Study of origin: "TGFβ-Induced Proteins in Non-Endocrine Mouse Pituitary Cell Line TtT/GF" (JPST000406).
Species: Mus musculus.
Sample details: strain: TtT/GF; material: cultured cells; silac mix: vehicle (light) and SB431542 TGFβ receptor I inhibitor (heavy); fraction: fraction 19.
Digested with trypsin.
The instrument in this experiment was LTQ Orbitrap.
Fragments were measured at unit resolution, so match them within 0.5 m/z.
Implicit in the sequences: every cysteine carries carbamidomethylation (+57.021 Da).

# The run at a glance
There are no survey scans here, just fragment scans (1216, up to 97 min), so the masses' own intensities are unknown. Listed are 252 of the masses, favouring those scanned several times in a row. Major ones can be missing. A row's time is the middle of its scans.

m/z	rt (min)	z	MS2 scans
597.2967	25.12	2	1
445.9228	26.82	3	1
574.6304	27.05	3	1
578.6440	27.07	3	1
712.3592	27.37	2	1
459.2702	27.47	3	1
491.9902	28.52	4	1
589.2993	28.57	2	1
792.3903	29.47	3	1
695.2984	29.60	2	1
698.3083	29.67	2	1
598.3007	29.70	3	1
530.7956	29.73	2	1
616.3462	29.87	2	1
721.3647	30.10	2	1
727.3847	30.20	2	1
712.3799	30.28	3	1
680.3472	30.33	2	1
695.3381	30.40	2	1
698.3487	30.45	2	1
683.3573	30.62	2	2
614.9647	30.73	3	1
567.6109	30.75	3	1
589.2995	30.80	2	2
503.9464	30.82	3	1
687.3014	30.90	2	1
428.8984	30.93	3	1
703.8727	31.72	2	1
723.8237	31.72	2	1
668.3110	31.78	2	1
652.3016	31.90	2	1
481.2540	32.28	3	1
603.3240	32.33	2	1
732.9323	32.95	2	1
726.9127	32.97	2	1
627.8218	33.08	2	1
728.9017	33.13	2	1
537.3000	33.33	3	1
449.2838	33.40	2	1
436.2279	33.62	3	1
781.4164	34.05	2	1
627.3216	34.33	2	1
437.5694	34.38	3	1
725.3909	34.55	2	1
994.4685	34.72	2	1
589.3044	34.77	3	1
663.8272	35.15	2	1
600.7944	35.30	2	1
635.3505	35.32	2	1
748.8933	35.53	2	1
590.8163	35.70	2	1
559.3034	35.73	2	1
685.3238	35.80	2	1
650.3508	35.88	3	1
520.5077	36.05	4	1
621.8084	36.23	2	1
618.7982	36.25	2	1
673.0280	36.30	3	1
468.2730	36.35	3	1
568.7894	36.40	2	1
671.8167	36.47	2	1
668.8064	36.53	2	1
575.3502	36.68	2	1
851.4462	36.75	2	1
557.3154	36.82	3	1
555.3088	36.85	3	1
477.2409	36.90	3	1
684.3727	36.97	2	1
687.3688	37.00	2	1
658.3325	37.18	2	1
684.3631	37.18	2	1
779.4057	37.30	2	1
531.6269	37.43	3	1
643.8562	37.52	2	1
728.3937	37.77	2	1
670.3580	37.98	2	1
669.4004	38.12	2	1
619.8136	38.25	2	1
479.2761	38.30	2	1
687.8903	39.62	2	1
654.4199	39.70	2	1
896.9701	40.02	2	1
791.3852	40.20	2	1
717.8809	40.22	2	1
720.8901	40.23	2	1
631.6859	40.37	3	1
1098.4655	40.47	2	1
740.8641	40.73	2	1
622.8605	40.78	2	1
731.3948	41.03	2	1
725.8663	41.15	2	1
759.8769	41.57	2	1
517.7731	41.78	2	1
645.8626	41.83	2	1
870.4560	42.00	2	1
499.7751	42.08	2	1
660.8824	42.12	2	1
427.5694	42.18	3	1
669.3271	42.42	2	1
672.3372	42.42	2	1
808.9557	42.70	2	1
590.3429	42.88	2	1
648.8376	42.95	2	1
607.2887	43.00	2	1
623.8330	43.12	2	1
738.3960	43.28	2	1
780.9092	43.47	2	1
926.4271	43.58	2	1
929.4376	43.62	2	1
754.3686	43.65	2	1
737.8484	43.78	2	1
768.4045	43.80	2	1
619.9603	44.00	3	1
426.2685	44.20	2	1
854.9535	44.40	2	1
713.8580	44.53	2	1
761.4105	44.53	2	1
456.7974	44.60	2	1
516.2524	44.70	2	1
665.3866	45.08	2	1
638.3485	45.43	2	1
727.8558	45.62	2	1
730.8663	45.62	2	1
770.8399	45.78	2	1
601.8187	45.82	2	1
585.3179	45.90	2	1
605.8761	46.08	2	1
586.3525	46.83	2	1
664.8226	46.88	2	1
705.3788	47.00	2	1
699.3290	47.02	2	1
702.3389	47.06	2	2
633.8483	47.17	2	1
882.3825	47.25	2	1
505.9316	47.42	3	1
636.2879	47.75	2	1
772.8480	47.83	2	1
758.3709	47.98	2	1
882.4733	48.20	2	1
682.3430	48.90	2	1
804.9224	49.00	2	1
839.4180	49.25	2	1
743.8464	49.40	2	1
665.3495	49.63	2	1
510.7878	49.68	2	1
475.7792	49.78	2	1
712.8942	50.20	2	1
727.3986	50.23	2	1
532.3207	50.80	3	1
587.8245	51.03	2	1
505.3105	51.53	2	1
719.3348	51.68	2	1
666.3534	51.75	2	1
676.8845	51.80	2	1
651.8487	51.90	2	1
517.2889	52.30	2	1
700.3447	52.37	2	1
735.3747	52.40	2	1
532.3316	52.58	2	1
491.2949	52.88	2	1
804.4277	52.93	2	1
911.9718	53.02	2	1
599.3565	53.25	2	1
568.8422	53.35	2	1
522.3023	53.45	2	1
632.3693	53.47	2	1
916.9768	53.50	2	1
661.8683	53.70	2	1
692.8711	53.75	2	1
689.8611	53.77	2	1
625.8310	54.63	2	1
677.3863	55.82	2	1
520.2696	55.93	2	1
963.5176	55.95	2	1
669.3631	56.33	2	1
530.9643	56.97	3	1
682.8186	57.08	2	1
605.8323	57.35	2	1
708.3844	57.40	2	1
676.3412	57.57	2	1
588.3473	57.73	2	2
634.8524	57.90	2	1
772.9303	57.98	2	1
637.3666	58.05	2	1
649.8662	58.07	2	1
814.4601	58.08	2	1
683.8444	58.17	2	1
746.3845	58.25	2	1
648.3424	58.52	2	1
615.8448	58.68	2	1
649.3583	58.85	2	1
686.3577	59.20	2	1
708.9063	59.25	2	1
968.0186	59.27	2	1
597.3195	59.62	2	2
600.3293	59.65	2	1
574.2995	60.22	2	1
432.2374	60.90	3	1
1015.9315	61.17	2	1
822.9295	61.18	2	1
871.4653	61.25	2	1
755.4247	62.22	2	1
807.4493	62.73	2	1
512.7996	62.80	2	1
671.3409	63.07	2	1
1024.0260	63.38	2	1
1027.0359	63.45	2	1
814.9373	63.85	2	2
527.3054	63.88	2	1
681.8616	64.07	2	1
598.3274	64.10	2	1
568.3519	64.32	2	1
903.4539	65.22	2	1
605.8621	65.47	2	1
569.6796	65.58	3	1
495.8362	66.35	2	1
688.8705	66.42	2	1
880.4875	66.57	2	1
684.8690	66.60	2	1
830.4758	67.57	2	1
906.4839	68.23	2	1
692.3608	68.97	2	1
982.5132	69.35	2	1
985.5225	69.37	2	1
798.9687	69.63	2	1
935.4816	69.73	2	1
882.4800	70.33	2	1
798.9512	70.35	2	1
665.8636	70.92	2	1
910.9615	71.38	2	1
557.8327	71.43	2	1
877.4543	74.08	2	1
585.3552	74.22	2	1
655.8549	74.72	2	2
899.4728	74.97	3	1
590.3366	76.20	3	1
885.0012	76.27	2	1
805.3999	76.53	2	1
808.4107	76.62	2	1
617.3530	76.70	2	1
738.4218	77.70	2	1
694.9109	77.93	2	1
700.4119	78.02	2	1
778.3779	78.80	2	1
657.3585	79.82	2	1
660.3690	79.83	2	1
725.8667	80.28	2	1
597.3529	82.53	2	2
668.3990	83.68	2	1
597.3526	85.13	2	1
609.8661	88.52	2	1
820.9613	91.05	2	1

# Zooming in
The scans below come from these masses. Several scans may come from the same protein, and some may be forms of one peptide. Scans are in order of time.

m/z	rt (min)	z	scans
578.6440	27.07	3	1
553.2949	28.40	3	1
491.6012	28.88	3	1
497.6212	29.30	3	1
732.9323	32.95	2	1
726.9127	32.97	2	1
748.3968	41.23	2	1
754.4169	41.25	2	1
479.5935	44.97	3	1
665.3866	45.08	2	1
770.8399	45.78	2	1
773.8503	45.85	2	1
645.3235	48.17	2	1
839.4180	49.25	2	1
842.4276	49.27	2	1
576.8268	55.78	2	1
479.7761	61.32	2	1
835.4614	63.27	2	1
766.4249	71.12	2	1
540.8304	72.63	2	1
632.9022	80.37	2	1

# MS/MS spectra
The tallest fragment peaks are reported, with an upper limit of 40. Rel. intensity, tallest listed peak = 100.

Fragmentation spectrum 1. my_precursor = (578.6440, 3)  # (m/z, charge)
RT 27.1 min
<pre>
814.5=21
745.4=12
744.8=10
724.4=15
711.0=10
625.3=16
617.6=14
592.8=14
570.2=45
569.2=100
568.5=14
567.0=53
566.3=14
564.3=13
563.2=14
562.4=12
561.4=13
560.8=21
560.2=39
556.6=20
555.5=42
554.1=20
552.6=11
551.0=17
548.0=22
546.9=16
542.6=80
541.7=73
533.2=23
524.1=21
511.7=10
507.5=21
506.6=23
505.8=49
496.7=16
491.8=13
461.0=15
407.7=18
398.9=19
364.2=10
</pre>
Rank 1: R(+6.02)ELHGQSPVVTPCNK(+6.02)
Confidence: 99%
From: Cleavage and polyadenylation specificity factor subunit 6 (Cpsf6, Q6NVF9)
Peak annotations:
364.2 → b6^2+
407.7 → b7^2+
461.0 → y8^2+
505.8 → b9^2+
542.6 → b4
555.5 → b10^2+
568.5 → y10^2+
625.3 → y5
724.4 → y6
814.5 → b7

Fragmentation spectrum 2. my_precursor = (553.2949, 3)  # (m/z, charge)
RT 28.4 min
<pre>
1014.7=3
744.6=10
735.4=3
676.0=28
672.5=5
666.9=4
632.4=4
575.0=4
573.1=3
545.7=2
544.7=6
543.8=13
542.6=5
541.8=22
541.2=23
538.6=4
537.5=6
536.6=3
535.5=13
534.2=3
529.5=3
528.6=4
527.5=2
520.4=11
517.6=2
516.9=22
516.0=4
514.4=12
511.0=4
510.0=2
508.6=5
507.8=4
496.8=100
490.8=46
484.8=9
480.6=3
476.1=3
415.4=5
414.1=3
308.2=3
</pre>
Rank 1: VAHSDK(+6.02)PGSTSAVSFR(+6.02)
Confidence: 99%
From: Vesicle-associated membrane protein-associated protein A (Vapa, Q9WV55)
Peak annotations:
308.2 → b3
415.4 → y3
484.8 → b10-H2O^2+
490.8 → y14-H2O^3+
496.8 → y14^3+
507.8 → y10^2+
514.4 → y4
520.4 → y15^3+
537.5 → b11^2+
573.1 → b12^2+
575.0 → y11^2+
632.4 → y12^2+
672.5 → y6
676.0 → y13^2+
744.6 → y14^2+
1014.7 → y10

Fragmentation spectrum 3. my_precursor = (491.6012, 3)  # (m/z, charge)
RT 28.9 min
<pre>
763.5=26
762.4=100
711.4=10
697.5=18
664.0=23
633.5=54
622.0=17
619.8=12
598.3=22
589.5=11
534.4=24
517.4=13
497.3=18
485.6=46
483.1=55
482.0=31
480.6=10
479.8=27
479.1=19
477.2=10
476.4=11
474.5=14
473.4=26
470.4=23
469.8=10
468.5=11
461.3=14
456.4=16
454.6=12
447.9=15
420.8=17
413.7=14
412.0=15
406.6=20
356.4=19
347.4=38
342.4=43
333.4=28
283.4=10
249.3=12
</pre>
Rank 1: RKPDTIEVQQMK
Confidence: 99%
From: Moesin (Msn, P26041) (or a close relative)
Peak annotations:
249.3 → b4^2+
347.4 → b6-H2O^2+
356.4 → b6^2+
412.0 → b7-H2O^2+
420.8 → b7^2+
470.4 → b8^2+
485.6 → precursor-H2O^3+
497.3 → b4
534.4 → y4
589.5 → b10-H2O^2+
598.3 → b5 or b10^2+
633.5 → y5
664.0 → b11^2+
711.4 → b6
762.4 → y6
763.5 → y6 13C

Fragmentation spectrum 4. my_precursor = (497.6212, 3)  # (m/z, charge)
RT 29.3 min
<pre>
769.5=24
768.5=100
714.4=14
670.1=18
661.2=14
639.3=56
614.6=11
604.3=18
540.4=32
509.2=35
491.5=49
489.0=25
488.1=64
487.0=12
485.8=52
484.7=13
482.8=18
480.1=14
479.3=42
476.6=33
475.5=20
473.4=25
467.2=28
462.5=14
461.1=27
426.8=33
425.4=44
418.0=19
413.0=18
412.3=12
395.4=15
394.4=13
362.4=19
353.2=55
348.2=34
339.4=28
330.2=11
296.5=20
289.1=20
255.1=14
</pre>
Rank 1: R(+6.02)K(+6.02)PDTIEVQQMK(+6.02)
Confidence: 99%
From: Moesin (Msn, P26041) (or a close relative)
Peak annotations:
255.1 → b4^2+
362.4 → b6^2+
394.4 → b3
412.3 → y3
418.0 → b7-H2O^2+
426.8 → b7^2+
476.6 → b8^2+
509.2 → b4
540.4 → y4 or b9^2+
604.3 → b10^2+
639.3 → y5
670.1 → b11^2+
768.5 → y6
769.5 → y6 13C

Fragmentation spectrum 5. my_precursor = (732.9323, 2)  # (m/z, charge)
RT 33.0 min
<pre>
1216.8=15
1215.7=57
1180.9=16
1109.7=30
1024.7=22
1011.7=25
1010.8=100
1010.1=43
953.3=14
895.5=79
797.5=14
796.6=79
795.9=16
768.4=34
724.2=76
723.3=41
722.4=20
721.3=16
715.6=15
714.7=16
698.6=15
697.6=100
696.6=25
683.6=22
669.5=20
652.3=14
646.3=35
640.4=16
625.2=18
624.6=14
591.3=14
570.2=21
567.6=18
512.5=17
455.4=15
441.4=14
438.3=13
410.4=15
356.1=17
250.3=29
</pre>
Rank 1: VGQAVDVVGQAGK(+6.02)PK(+6.02)
Confidence: 99%
From: 26S proteasome non-ATPase regulatory subunit 2 (Psmd2, Q8VDM4)
Peak annotations:
250.3 → y2
356.1 → b4
438.3 → b5-NH3
441.4 → y4
455.4 → b5
512.5 → y5
570.2 → b6
591.3 → y12^2+
640.4 → y6
652.3 → b7-NH3
669.5 → b7
683.6 → y14^2+
697.6 → y7
698.6 → y7 13C
724.2 → precursor-H2O^2+
768.4 → b8
796.6 → y8
797.5 → y8 13C
895.5 → y9
953.3 → b10
1010.8 → y10
1011.7 → y10 13C
1024.7 → b11
1109.7 → y11
1180.9 → y12
1215.7 → b13
1216.8 → b13 13C

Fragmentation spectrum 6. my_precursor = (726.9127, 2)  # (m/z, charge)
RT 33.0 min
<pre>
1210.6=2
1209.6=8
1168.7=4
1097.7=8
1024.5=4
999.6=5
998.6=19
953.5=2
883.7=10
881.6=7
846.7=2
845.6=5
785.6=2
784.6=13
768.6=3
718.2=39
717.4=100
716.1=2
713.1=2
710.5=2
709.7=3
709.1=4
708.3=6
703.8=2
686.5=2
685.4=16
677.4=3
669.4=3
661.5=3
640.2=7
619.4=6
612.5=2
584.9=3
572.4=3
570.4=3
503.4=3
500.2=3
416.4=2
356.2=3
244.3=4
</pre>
Relative to scan 5, the neutral mass is about 12.04 Da lighter. Recurring here: that scan's b4, b6, b7, b8 and b10. Shifted by that mass: that scan's y7 to 685.4, y8 to 784.6, y9 to 883.7, y10 to 998.6, y11 to 1097.7.
Rank 1: VGQAVDVVGQAGKPK
Confidence: 99%
From: 26S proteasome non-ATPase regulatory subunit 2 (Psmd2, Q8VDM4)
Peak annotations:
244.3 → y2
356.2 → b4
570.4 → b6
584.9 → y12^2+
669.4 → b7
677.4 → y14^2+
685.4 → y7
686.5 → y7 13C
768.6 → b8
784.6 → y8
785.6 → y8 13C
883.7 → y9
953.5 → b10
998.6 → y10
999.6 → y10 13C
1097.7 → y11
1168.7 → y12
1209.6 → b13
1210.6 → b13 13C

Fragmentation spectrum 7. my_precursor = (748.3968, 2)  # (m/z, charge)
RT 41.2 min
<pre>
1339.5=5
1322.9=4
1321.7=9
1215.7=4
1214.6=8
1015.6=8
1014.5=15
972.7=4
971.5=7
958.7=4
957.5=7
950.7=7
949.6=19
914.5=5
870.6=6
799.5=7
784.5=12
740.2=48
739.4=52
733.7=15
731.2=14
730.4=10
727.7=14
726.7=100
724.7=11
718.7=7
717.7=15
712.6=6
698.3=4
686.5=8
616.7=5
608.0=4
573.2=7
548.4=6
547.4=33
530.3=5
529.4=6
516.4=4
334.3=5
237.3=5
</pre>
Rank 1: TYSLGSALRPSTSR
Confidence: 90%
From: Vimentin (Vim, P20152)
Peak annotations:
237.3 → a2
334.3 → b3-H2O
516.4 → y10^2+
529.4 → y5-H2O
547.4 → y5
548.4 → y5 13C
616.7 → y12^2+
686.5 → y6-NH3
739.4 → precursor-H2O^2+
799.5 → y7-NH3
870.6 → y8-NH3
949.6 → b9
950.7 → b9 13C
957.5 → y9-NH3
958.7 → y9-NH3 13C
1014.5 → y10-NH3
1015.6 → y10-NH3 13C
1214.6 → y12-NH3
1215.7 → y12-NH3 13C
1321.7 → b13
1322.9 → b13 13C

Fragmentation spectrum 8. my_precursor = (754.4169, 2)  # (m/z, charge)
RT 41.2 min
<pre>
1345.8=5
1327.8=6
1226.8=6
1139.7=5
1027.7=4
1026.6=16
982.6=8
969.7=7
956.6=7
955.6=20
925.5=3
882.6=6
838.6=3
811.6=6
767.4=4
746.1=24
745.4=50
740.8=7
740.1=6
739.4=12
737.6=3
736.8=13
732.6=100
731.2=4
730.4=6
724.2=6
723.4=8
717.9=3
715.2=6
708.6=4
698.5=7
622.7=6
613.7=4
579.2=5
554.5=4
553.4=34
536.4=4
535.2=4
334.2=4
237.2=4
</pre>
Rank 1: TYSLGSALR(+6.02)PSTSR(+6.02)
Confidence: 90%
From: Vimentin (Vim, P20152)
Peak annotations:
237.2 → a2
334.2 → b3-H2O
535.2 → y5-H2O
553.4 → y5
554.5 → y5 13C
698.5 → y6-NH3
745.4 → precursor-H2O^2+
811.6 → y7-NH3
882.6 → y8-NH3
955.6 → b9
956.6 → b9 13C
969.7 → y9-NH3
1026.6 → y10-NH3
1027.7 → y10-NH3 13C
1226.8 → y12-NH3
1327.8 → b13

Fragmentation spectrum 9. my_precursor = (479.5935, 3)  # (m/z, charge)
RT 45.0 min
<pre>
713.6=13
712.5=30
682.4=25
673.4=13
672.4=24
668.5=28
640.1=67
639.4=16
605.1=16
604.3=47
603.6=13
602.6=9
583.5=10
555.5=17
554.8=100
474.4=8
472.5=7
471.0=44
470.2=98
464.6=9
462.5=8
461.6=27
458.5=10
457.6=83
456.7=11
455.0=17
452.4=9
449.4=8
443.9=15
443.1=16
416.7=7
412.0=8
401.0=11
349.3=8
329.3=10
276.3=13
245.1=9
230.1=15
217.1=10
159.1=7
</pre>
Rank 1: TGAVYLCPLTAHK(+6.02)
Confidence: 99%
From: Integrin alpha-3 (Itga3, Q62470)
Peak annotations:
159.1 → b2
230.1 → b3
329.3 → b4
416.7 → y7^2+
474.4 → b5-H2O
554.8 → y9^2+
604.3 → y10^2+
640.1 → y11^2+
668.5 → y12^2+
672.4 → y6
673.4 → y6 13C

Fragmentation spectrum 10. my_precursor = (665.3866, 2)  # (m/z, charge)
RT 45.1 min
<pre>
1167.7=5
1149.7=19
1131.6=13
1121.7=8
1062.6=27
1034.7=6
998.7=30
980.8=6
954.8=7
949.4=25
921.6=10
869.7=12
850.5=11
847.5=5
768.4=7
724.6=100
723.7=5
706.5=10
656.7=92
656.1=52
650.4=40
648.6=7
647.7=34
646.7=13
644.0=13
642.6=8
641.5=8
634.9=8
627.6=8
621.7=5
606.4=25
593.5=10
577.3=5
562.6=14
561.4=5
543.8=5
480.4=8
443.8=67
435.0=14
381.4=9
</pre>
Rank 1: SGGIER(+6.02)PFVLSR(+6.02)
Confidence: 99%
From: Neutral alpha-glucosidase AB (Ganab, Q8BHN3)
Peak annotations:
381.4 → y3
435.0 → y7-H2O^2+
443.8 → y7^2+
480.4 → y4
593.5 → y10^2+
606.4 → b6
627.6 → y5
656.7 → precursor-H2O^2+
706.5 → y6-H2O
724.6 → y6
850.5 → b8
921.6 → a9
949.4 → b9
998.7 → y8-NH3
1034.7 → a10
1062.6 → b10
1121.7 → a11
1131.6 → b11-H2O
1149.7 → b11
1167.7 → y10-H2O

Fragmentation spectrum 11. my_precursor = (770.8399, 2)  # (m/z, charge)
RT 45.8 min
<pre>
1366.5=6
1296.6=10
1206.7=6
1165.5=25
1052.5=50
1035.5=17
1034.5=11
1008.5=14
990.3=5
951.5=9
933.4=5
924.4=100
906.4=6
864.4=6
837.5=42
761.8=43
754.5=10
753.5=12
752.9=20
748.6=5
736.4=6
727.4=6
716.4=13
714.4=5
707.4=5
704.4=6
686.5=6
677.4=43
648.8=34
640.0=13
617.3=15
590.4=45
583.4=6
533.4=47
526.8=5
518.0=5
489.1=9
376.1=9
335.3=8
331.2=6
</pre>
Rank 1: LMMLQSCSGPTCR
Confidence: 99%
From: N-acetylglucosamine-6-sulfatase (Gns, Q8BFR4)
Peak annotations:
335.3 → y2
376.1 → b3
518.0 → y9-H2O^2+
526.8 → y9^2+
533.4 → y4
583.4 → y10^2+
590.4 → y5
617.3 → b5
640.0 → y11-H2O^2+
648.8 → y11^2+
677.4 → y6
686.5 → b6-H2O
704.4 → b6
714.4 → y12^2+
761.8 → precursor-H2O^2+
837.5 → y7
864.4 → b7
906.4 → y8-H2O
924.4 → y8
933.4 → b8-H2O
951.5 → b8
990.3 → b9-H2O
1008.5 → b9
1034.5 → y9-H2O
1035.5 → y9-NH3
1052.5 → y9
1165.5 → y10
1206.7 → b11
1296.6 → y11
1366.5 → b12

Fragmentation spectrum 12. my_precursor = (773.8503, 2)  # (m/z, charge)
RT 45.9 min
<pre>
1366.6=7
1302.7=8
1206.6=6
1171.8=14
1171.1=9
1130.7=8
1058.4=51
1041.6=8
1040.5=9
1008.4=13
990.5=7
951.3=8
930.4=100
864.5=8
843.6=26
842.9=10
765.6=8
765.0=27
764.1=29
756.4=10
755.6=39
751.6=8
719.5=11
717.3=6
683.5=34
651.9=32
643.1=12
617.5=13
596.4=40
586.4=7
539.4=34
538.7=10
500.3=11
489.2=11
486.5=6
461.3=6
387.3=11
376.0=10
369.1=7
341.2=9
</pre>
Relative to scan 11, this peptide measures about 6.02 Da heavier. The peaks in common include that scan's b3, b5, b7, b8, b9, b11 and b12. Shifted by that mass: that scan's y2 to 341.2, y4 to 539.4, y5 to 596.4, y6 to 683.5, y7 to 843.6.
Rank 1: LMMLQSCSGPTCR(+6.02)
Confidence: 99%
From: N-acetylglucosamine-6-sulfatase (Gns, Q8BFR4)
Peak annotations:
341.2 → y2
376.0 → b3
461.3 → a4
489.2 → b4
539.4 → y4
586.4 → y10^2+
596.4 → y5
617.5 → b5
643.1 → y11-H2O^2+
651.9 → y11^2+
683.5 → y6
717.3 → y12^2+
843.6 → y7
864.5 → b7
930.4 → y8
951.3 → b8
990.5 → b9-H2O
1008.4 → b9
1040.5 → y9-H2O
1058.4 → y9
1171.8 → y10
1206.6 → b11
1302.7 → y11
1366.6 → b12

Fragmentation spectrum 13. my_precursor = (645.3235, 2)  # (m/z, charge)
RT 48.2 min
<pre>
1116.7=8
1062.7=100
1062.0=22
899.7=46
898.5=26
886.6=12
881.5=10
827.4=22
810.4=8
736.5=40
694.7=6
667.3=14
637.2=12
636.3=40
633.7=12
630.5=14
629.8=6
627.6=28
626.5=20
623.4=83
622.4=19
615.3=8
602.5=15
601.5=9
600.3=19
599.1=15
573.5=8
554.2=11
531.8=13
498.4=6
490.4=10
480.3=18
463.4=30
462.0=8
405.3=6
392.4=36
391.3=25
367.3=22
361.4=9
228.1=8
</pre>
Rank 1: NIYYLCAPNR(+6.02)
Confidence: 99%
From: Heat shock protein 75 kDa, mitochondrial (Trap1, Q9CQN1)
Peak annotations:
228.1 → b2
391.3 → b3
392.4 → y3
463.4 → y4
531.8 → y8^2+
554.2 → b4
623.4 → y5
636.3 → precursor-H2O^2+
667.3 → b5
736.5 → y6
810.4 → b6-NH3
827.4 → b6
881.5 → b7-NH3 or y7-H2O
898.5 → b7
899.7 → y7
1062.7 → y8

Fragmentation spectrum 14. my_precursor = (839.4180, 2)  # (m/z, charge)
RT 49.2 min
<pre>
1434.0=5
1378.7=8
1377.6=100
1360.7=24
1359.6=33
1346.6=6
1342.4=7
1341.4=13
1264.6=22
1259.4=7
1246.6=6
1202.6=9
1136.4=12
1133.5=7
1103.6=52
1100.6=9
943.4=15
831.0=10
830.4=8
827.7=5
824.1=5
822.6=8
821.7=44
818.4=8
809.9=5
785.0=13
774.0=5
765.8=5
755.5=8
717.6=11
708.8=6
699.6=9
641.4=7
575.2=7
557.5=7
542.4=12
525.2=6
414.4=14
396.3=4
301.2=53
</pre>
Rank 1: MLSSGVCTSNVQLPGK
Confidence: 99%
From: Retinol dehydrogenase 11 (Rdh11, Q9QYF1)
Peak annotations:
301.2 → y3
396.3 → y4-H2O
414.4 → y4
525.2 → y5-NH3
542.4 → y5
575.2 → b6
641.4 → y6
717.6 → y14^2+
755.5 → y7
774.0 → y15^2+
818.4 → b8-H2O
830.4 → precursor-H2O^2+
943.4 → y9
1103.6 → y10
1136.4 → b11
1202.6 → y11
1246.6 → b12-H2O
1264.6 → b12
1346.6 → y13
1359.6 → b13-H2O
1377.6 → b13
1378.7 → b13 13C
1434.0 → y14

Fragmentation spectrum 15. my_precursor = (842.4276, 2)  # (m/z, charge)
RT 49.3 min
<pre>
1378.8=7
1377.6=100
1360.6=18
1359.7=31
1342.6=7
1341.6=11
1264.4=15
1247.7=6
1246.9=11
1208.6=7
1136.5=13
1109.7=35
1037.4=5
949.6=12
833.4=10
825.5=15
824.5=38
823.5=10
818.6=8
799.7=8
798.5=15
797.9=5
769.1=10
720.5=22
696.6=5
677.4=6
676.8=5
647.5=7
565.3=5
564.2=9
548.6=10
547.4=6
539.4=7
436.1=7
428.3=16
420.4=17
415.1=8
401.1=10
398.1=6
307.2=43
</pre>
Against scan 14, the neutral mass is about 6.02 Da heavier. Recurring here: that scan's b11, b12 and b13. Shifted by that mass: that scan's y3 to 307.2, y4 to 420.4, y5 to 548.6, y6 to 647.5, y9 to 949.6.
Rank 1: MLSSGVCTSNVQLPGK(+6.02)
Confidence: 99%
From: Retinol dehydrogenase 11 (Rdh11, Q9QYF1)
Peak annotations:
307.2 → y3
401.1 → b4-H2O
420.4 → y4
547.4 → a6
548.6 → y5
647.5 → y6
676.8 → y13^2+
720.5 → y14^2+
818.6 → b8-H2O
833.4 → precursor-H2O^2+
949.6 → y9
1037.4 → b10
1109.7 → y10
1136.5 → b11
1208.6 → y11
1264.4 → b12
1359.7 → b13-H2O
1360.6 → b13-H2O 13C
1377.6 → b13

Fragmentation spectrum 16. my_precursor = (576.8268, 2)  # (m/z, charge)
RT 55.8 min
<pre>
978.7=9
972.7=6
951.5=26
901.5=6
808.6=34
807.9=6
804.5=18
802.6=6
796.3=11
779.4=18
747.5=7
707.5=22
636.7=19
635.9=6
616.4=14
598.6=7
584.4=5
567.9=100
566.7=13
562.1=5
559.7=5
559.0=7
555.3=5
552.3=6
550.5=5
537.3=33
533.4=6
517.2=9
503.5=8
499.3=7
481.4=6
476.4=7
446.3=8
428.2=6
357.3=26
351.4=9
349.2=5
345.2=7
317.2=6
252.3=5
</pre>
Rank 1: SSGLTAVWVAR(+6.02)
Confidence: 99%
From: Coatomer subunit alpha (Copa, Q8CIE6)
Peak annotations:
252.3 → y2
317.2 → a4
345.2 → b4
351.4 → y3
428.2 → b5-H2O
446.3 → b5
499.3 → b6-H2O
517.2 → b6
533.4 → y10^2+
537.3 → y4
567.9 → precursor-H2O^2+
598.6 → b7-H2O
616.4 → b7
636.7 → y5
707.5 → y6
802.6 → b8
808.6 → y7
901.5 → b9
972.7 → b10
978.7 → y9

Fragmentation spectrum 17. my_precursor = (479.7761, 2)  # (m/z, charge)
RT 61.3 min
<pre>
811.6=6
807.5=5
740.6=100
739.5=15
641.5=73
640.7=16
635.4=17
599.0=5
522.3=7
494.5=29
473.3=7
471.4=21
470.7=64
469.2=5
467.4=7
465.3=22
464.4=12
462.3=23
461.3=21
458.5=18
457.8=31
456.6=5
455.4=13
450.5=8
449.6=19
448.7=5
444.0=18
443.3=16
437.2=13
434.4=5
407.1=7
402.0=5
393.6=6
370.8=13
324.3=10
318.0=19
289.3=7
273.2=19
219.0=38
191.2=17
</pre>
Rank 1: FAVFGLGNK(+6.02)
Confidence: 99%
From: NADPH--cytochrome P450 reductase (Por, P37040)
Peak annotations:
191.2 → a2
219.0 → b2
318.0 → b3
324.3 → y3
370.8 → y7^2+
437.2 → y4
465.3 → b4
470.7 → precursor-H2O^2+
494.5 → y5
522.3 → b5
635.4 → b6
641.5 → y6
740.6 → y7
811.6 → y8

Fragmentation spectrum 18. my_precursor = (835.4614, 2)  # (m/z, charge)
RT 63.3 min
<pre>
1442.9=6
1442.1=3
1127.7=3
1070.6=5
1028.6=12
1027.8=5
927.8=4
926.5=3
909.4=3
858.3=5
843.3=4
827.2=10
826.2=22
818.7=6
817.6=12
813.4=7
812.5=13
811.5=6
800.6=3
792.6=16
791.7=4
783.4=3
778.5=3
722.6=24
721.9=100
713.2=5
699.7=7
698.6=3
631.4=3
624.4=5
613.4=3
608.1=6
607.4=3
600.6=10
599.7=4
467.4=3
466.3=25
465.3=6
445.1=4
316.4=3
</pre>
Rank 1: NLPMSVTDIVK(+6.02)PGMR(+6.02)
Confidence: 99%
From: DnaJ homolog subfamily B member 4 (Dnajb4, Q9D832)
Peak annotations:
466.3 → y4
467.4 → y4 13C
600.6 → y5
608.1 → y11^2+
624.4 → b6-H2O
699.7 → y6
721.9 → y13^2+
778.5 → y14^2+
812.5 → y7
813.4 → y7 13C
826.2 → precursor-H2O^2+
858.3 → b8
927.8 → y8
1028.6 → y9
1070.6 → b10
1127.7 → y10
1442.9 → y13

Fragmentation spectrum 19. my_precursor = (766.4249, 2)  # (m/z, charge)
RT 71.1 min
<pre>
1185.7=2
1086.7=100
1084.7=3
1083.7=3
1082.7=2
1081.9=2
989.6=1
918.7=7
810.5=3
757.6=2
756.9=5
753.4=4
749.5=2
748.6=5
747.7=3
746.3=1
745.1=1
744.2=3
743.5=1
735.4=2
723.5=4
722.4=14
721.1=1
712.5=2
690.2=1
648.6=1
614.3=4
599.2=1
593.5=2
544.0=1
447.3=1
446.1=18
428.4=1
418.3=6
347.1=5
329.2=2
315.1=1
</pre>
Rank 1: MSQVPAPVPLMSLR(+6.02)
Confidence: 90%
From: Serine/arginine repetitive matrix protein 2 (Srrm2, Q8BTI8)
Peak annotations:
347.1 → b3
418.3 → a4
446.1 → b4
447.3 → b4 13C
593.5 → y11^2+
614.3 → b6
722.4 → y6
723.5 → y6 13C
757.6 → precursor-H2O^2+
810.5 → b8
918.7 → y8
1086.7 → y10

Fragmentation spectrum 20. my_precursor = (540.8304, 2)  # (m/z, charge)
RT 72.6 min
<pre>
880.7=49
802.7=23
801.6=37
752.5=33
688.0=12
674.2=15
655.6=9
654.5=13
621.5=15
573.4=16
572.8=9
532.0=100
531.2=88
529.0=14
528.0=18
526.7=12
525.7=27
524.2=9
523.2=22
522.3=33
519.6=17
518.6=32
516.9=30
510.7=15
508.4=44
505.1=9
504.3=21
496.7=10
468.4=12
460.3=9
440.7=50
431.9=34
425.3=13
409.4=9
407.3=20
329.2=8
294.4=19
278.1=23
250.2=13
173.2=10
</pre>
Rank 1: SIQMLTLLR(+6.02)
Confidence: 99%
From: Transmembrane emp24 domain-containing protein 1 (Tmed1, Q3V009)
Peak annotations:
173.2 → a2
294.4 → y2
329.2 → b3
407.3 → y3
440.7 → y7^2+
460.3 → b4
508.4 → y4
532.0 → precursor-H2O^2+
573.4 → b5
621.5 → y5
752.5 → y6
880.7 → y7

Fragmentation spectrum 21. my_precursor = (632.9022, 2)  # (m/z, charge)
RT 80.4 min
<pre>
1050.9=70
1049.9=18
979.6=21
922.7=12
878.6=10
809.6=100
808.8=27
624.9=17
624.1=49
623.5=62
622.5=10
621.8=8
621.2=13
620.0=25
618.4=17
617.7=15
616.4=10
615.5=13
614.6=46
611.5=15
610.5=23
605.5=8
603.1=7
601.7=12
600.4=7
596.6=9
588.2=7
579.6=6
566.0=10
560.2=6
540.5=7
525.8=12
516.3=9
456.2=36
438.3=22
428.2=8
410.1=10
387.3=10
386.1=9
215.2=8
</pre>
Rank 1: TLAGLPLLVAYK(+6.02)
Confidence: 85%
From: Eukaryotic translation initiation factor 5B (Eif5b, Q05D44)
Peak annotations:
215.2 → b2
387.3 → y3
428.2 → a5
438.3 → b5-H2O
456.2 → b5
525.8 → y10^2+
623.5 → precursor-H2O^2+
809.6 → y7
878.6 → b9
922.7 → y8
979.6 → y9
1050.9 → y10

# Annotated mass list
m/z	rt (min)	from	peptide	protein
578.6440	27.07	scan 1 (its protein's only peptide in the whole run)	R(+6.02)ELHGQSPVVTPCNK(+6.02)	Cpsf6 (rests on one peptide)
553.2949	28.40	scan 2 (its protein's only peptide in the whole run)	VAHSDK(+6.02)PGSTSAVSFR(+6.02)	Vapa (rests on one peptide)
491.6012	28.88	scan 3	RKPDTIEVQQMK	Msn (or a close relative)
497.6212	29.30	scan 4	R(+6.02)K(+6.02)PDTIEVQQMK(+6.02)	Msn (or a close relative)
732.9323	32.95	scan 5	VGQAVDVVGQAGK(+6.02)PK(+6.02)	Psmd2
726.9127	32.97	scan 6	VGQAVDVVGQAGKPK	Psmd2
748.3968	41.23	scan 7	TYSLGSALRPSTSR	Vim
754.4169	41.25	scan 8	TYSLGSALR(+6.02)PSTSR(+6.02)	Vim
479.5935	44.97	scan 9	TGAVYLCPLTAHK(+6.02)	Itga3
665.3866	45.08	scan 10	SGGIER(+6.02)PFVLSR(+6.02)	Ganab
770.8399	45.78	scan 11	LMMLQSCSGPTCR	Gns
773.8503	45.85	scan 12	LMMLQSCSGPTCR(+6.02)	Gns
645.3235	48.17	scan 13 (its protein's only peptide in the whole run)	NIYYLCAPNR(+6.02)	Trap1 (rests on one peptide)
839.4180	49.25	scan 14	MLSSGVCTSNVQLPGK	Rdh11
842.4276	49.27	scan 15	MLSSGVCTSNVQLPGK(+6.02)	Rdh11
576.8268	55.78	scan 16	SSGLTAVWVAR(+6.02)	Copa
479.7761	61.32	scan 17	FAVFGLGNK(+6.02)	Por
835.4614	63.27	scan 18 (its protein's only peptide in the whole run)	NLPMSVTDIVK(+6.02)PGMR(+6.02)	Dnajb4 (rests on one peptide)
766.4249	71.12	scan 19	MSQVPAPVPLMSLR(+6.02)	Srrm2
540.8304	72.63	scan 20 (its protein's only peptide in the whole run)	SIQMLTLLR(+6.02)	Tmed1 (rests on one peptide)
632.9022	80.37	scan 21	TLAGLPLLVAYK(+6.02)	Eif5b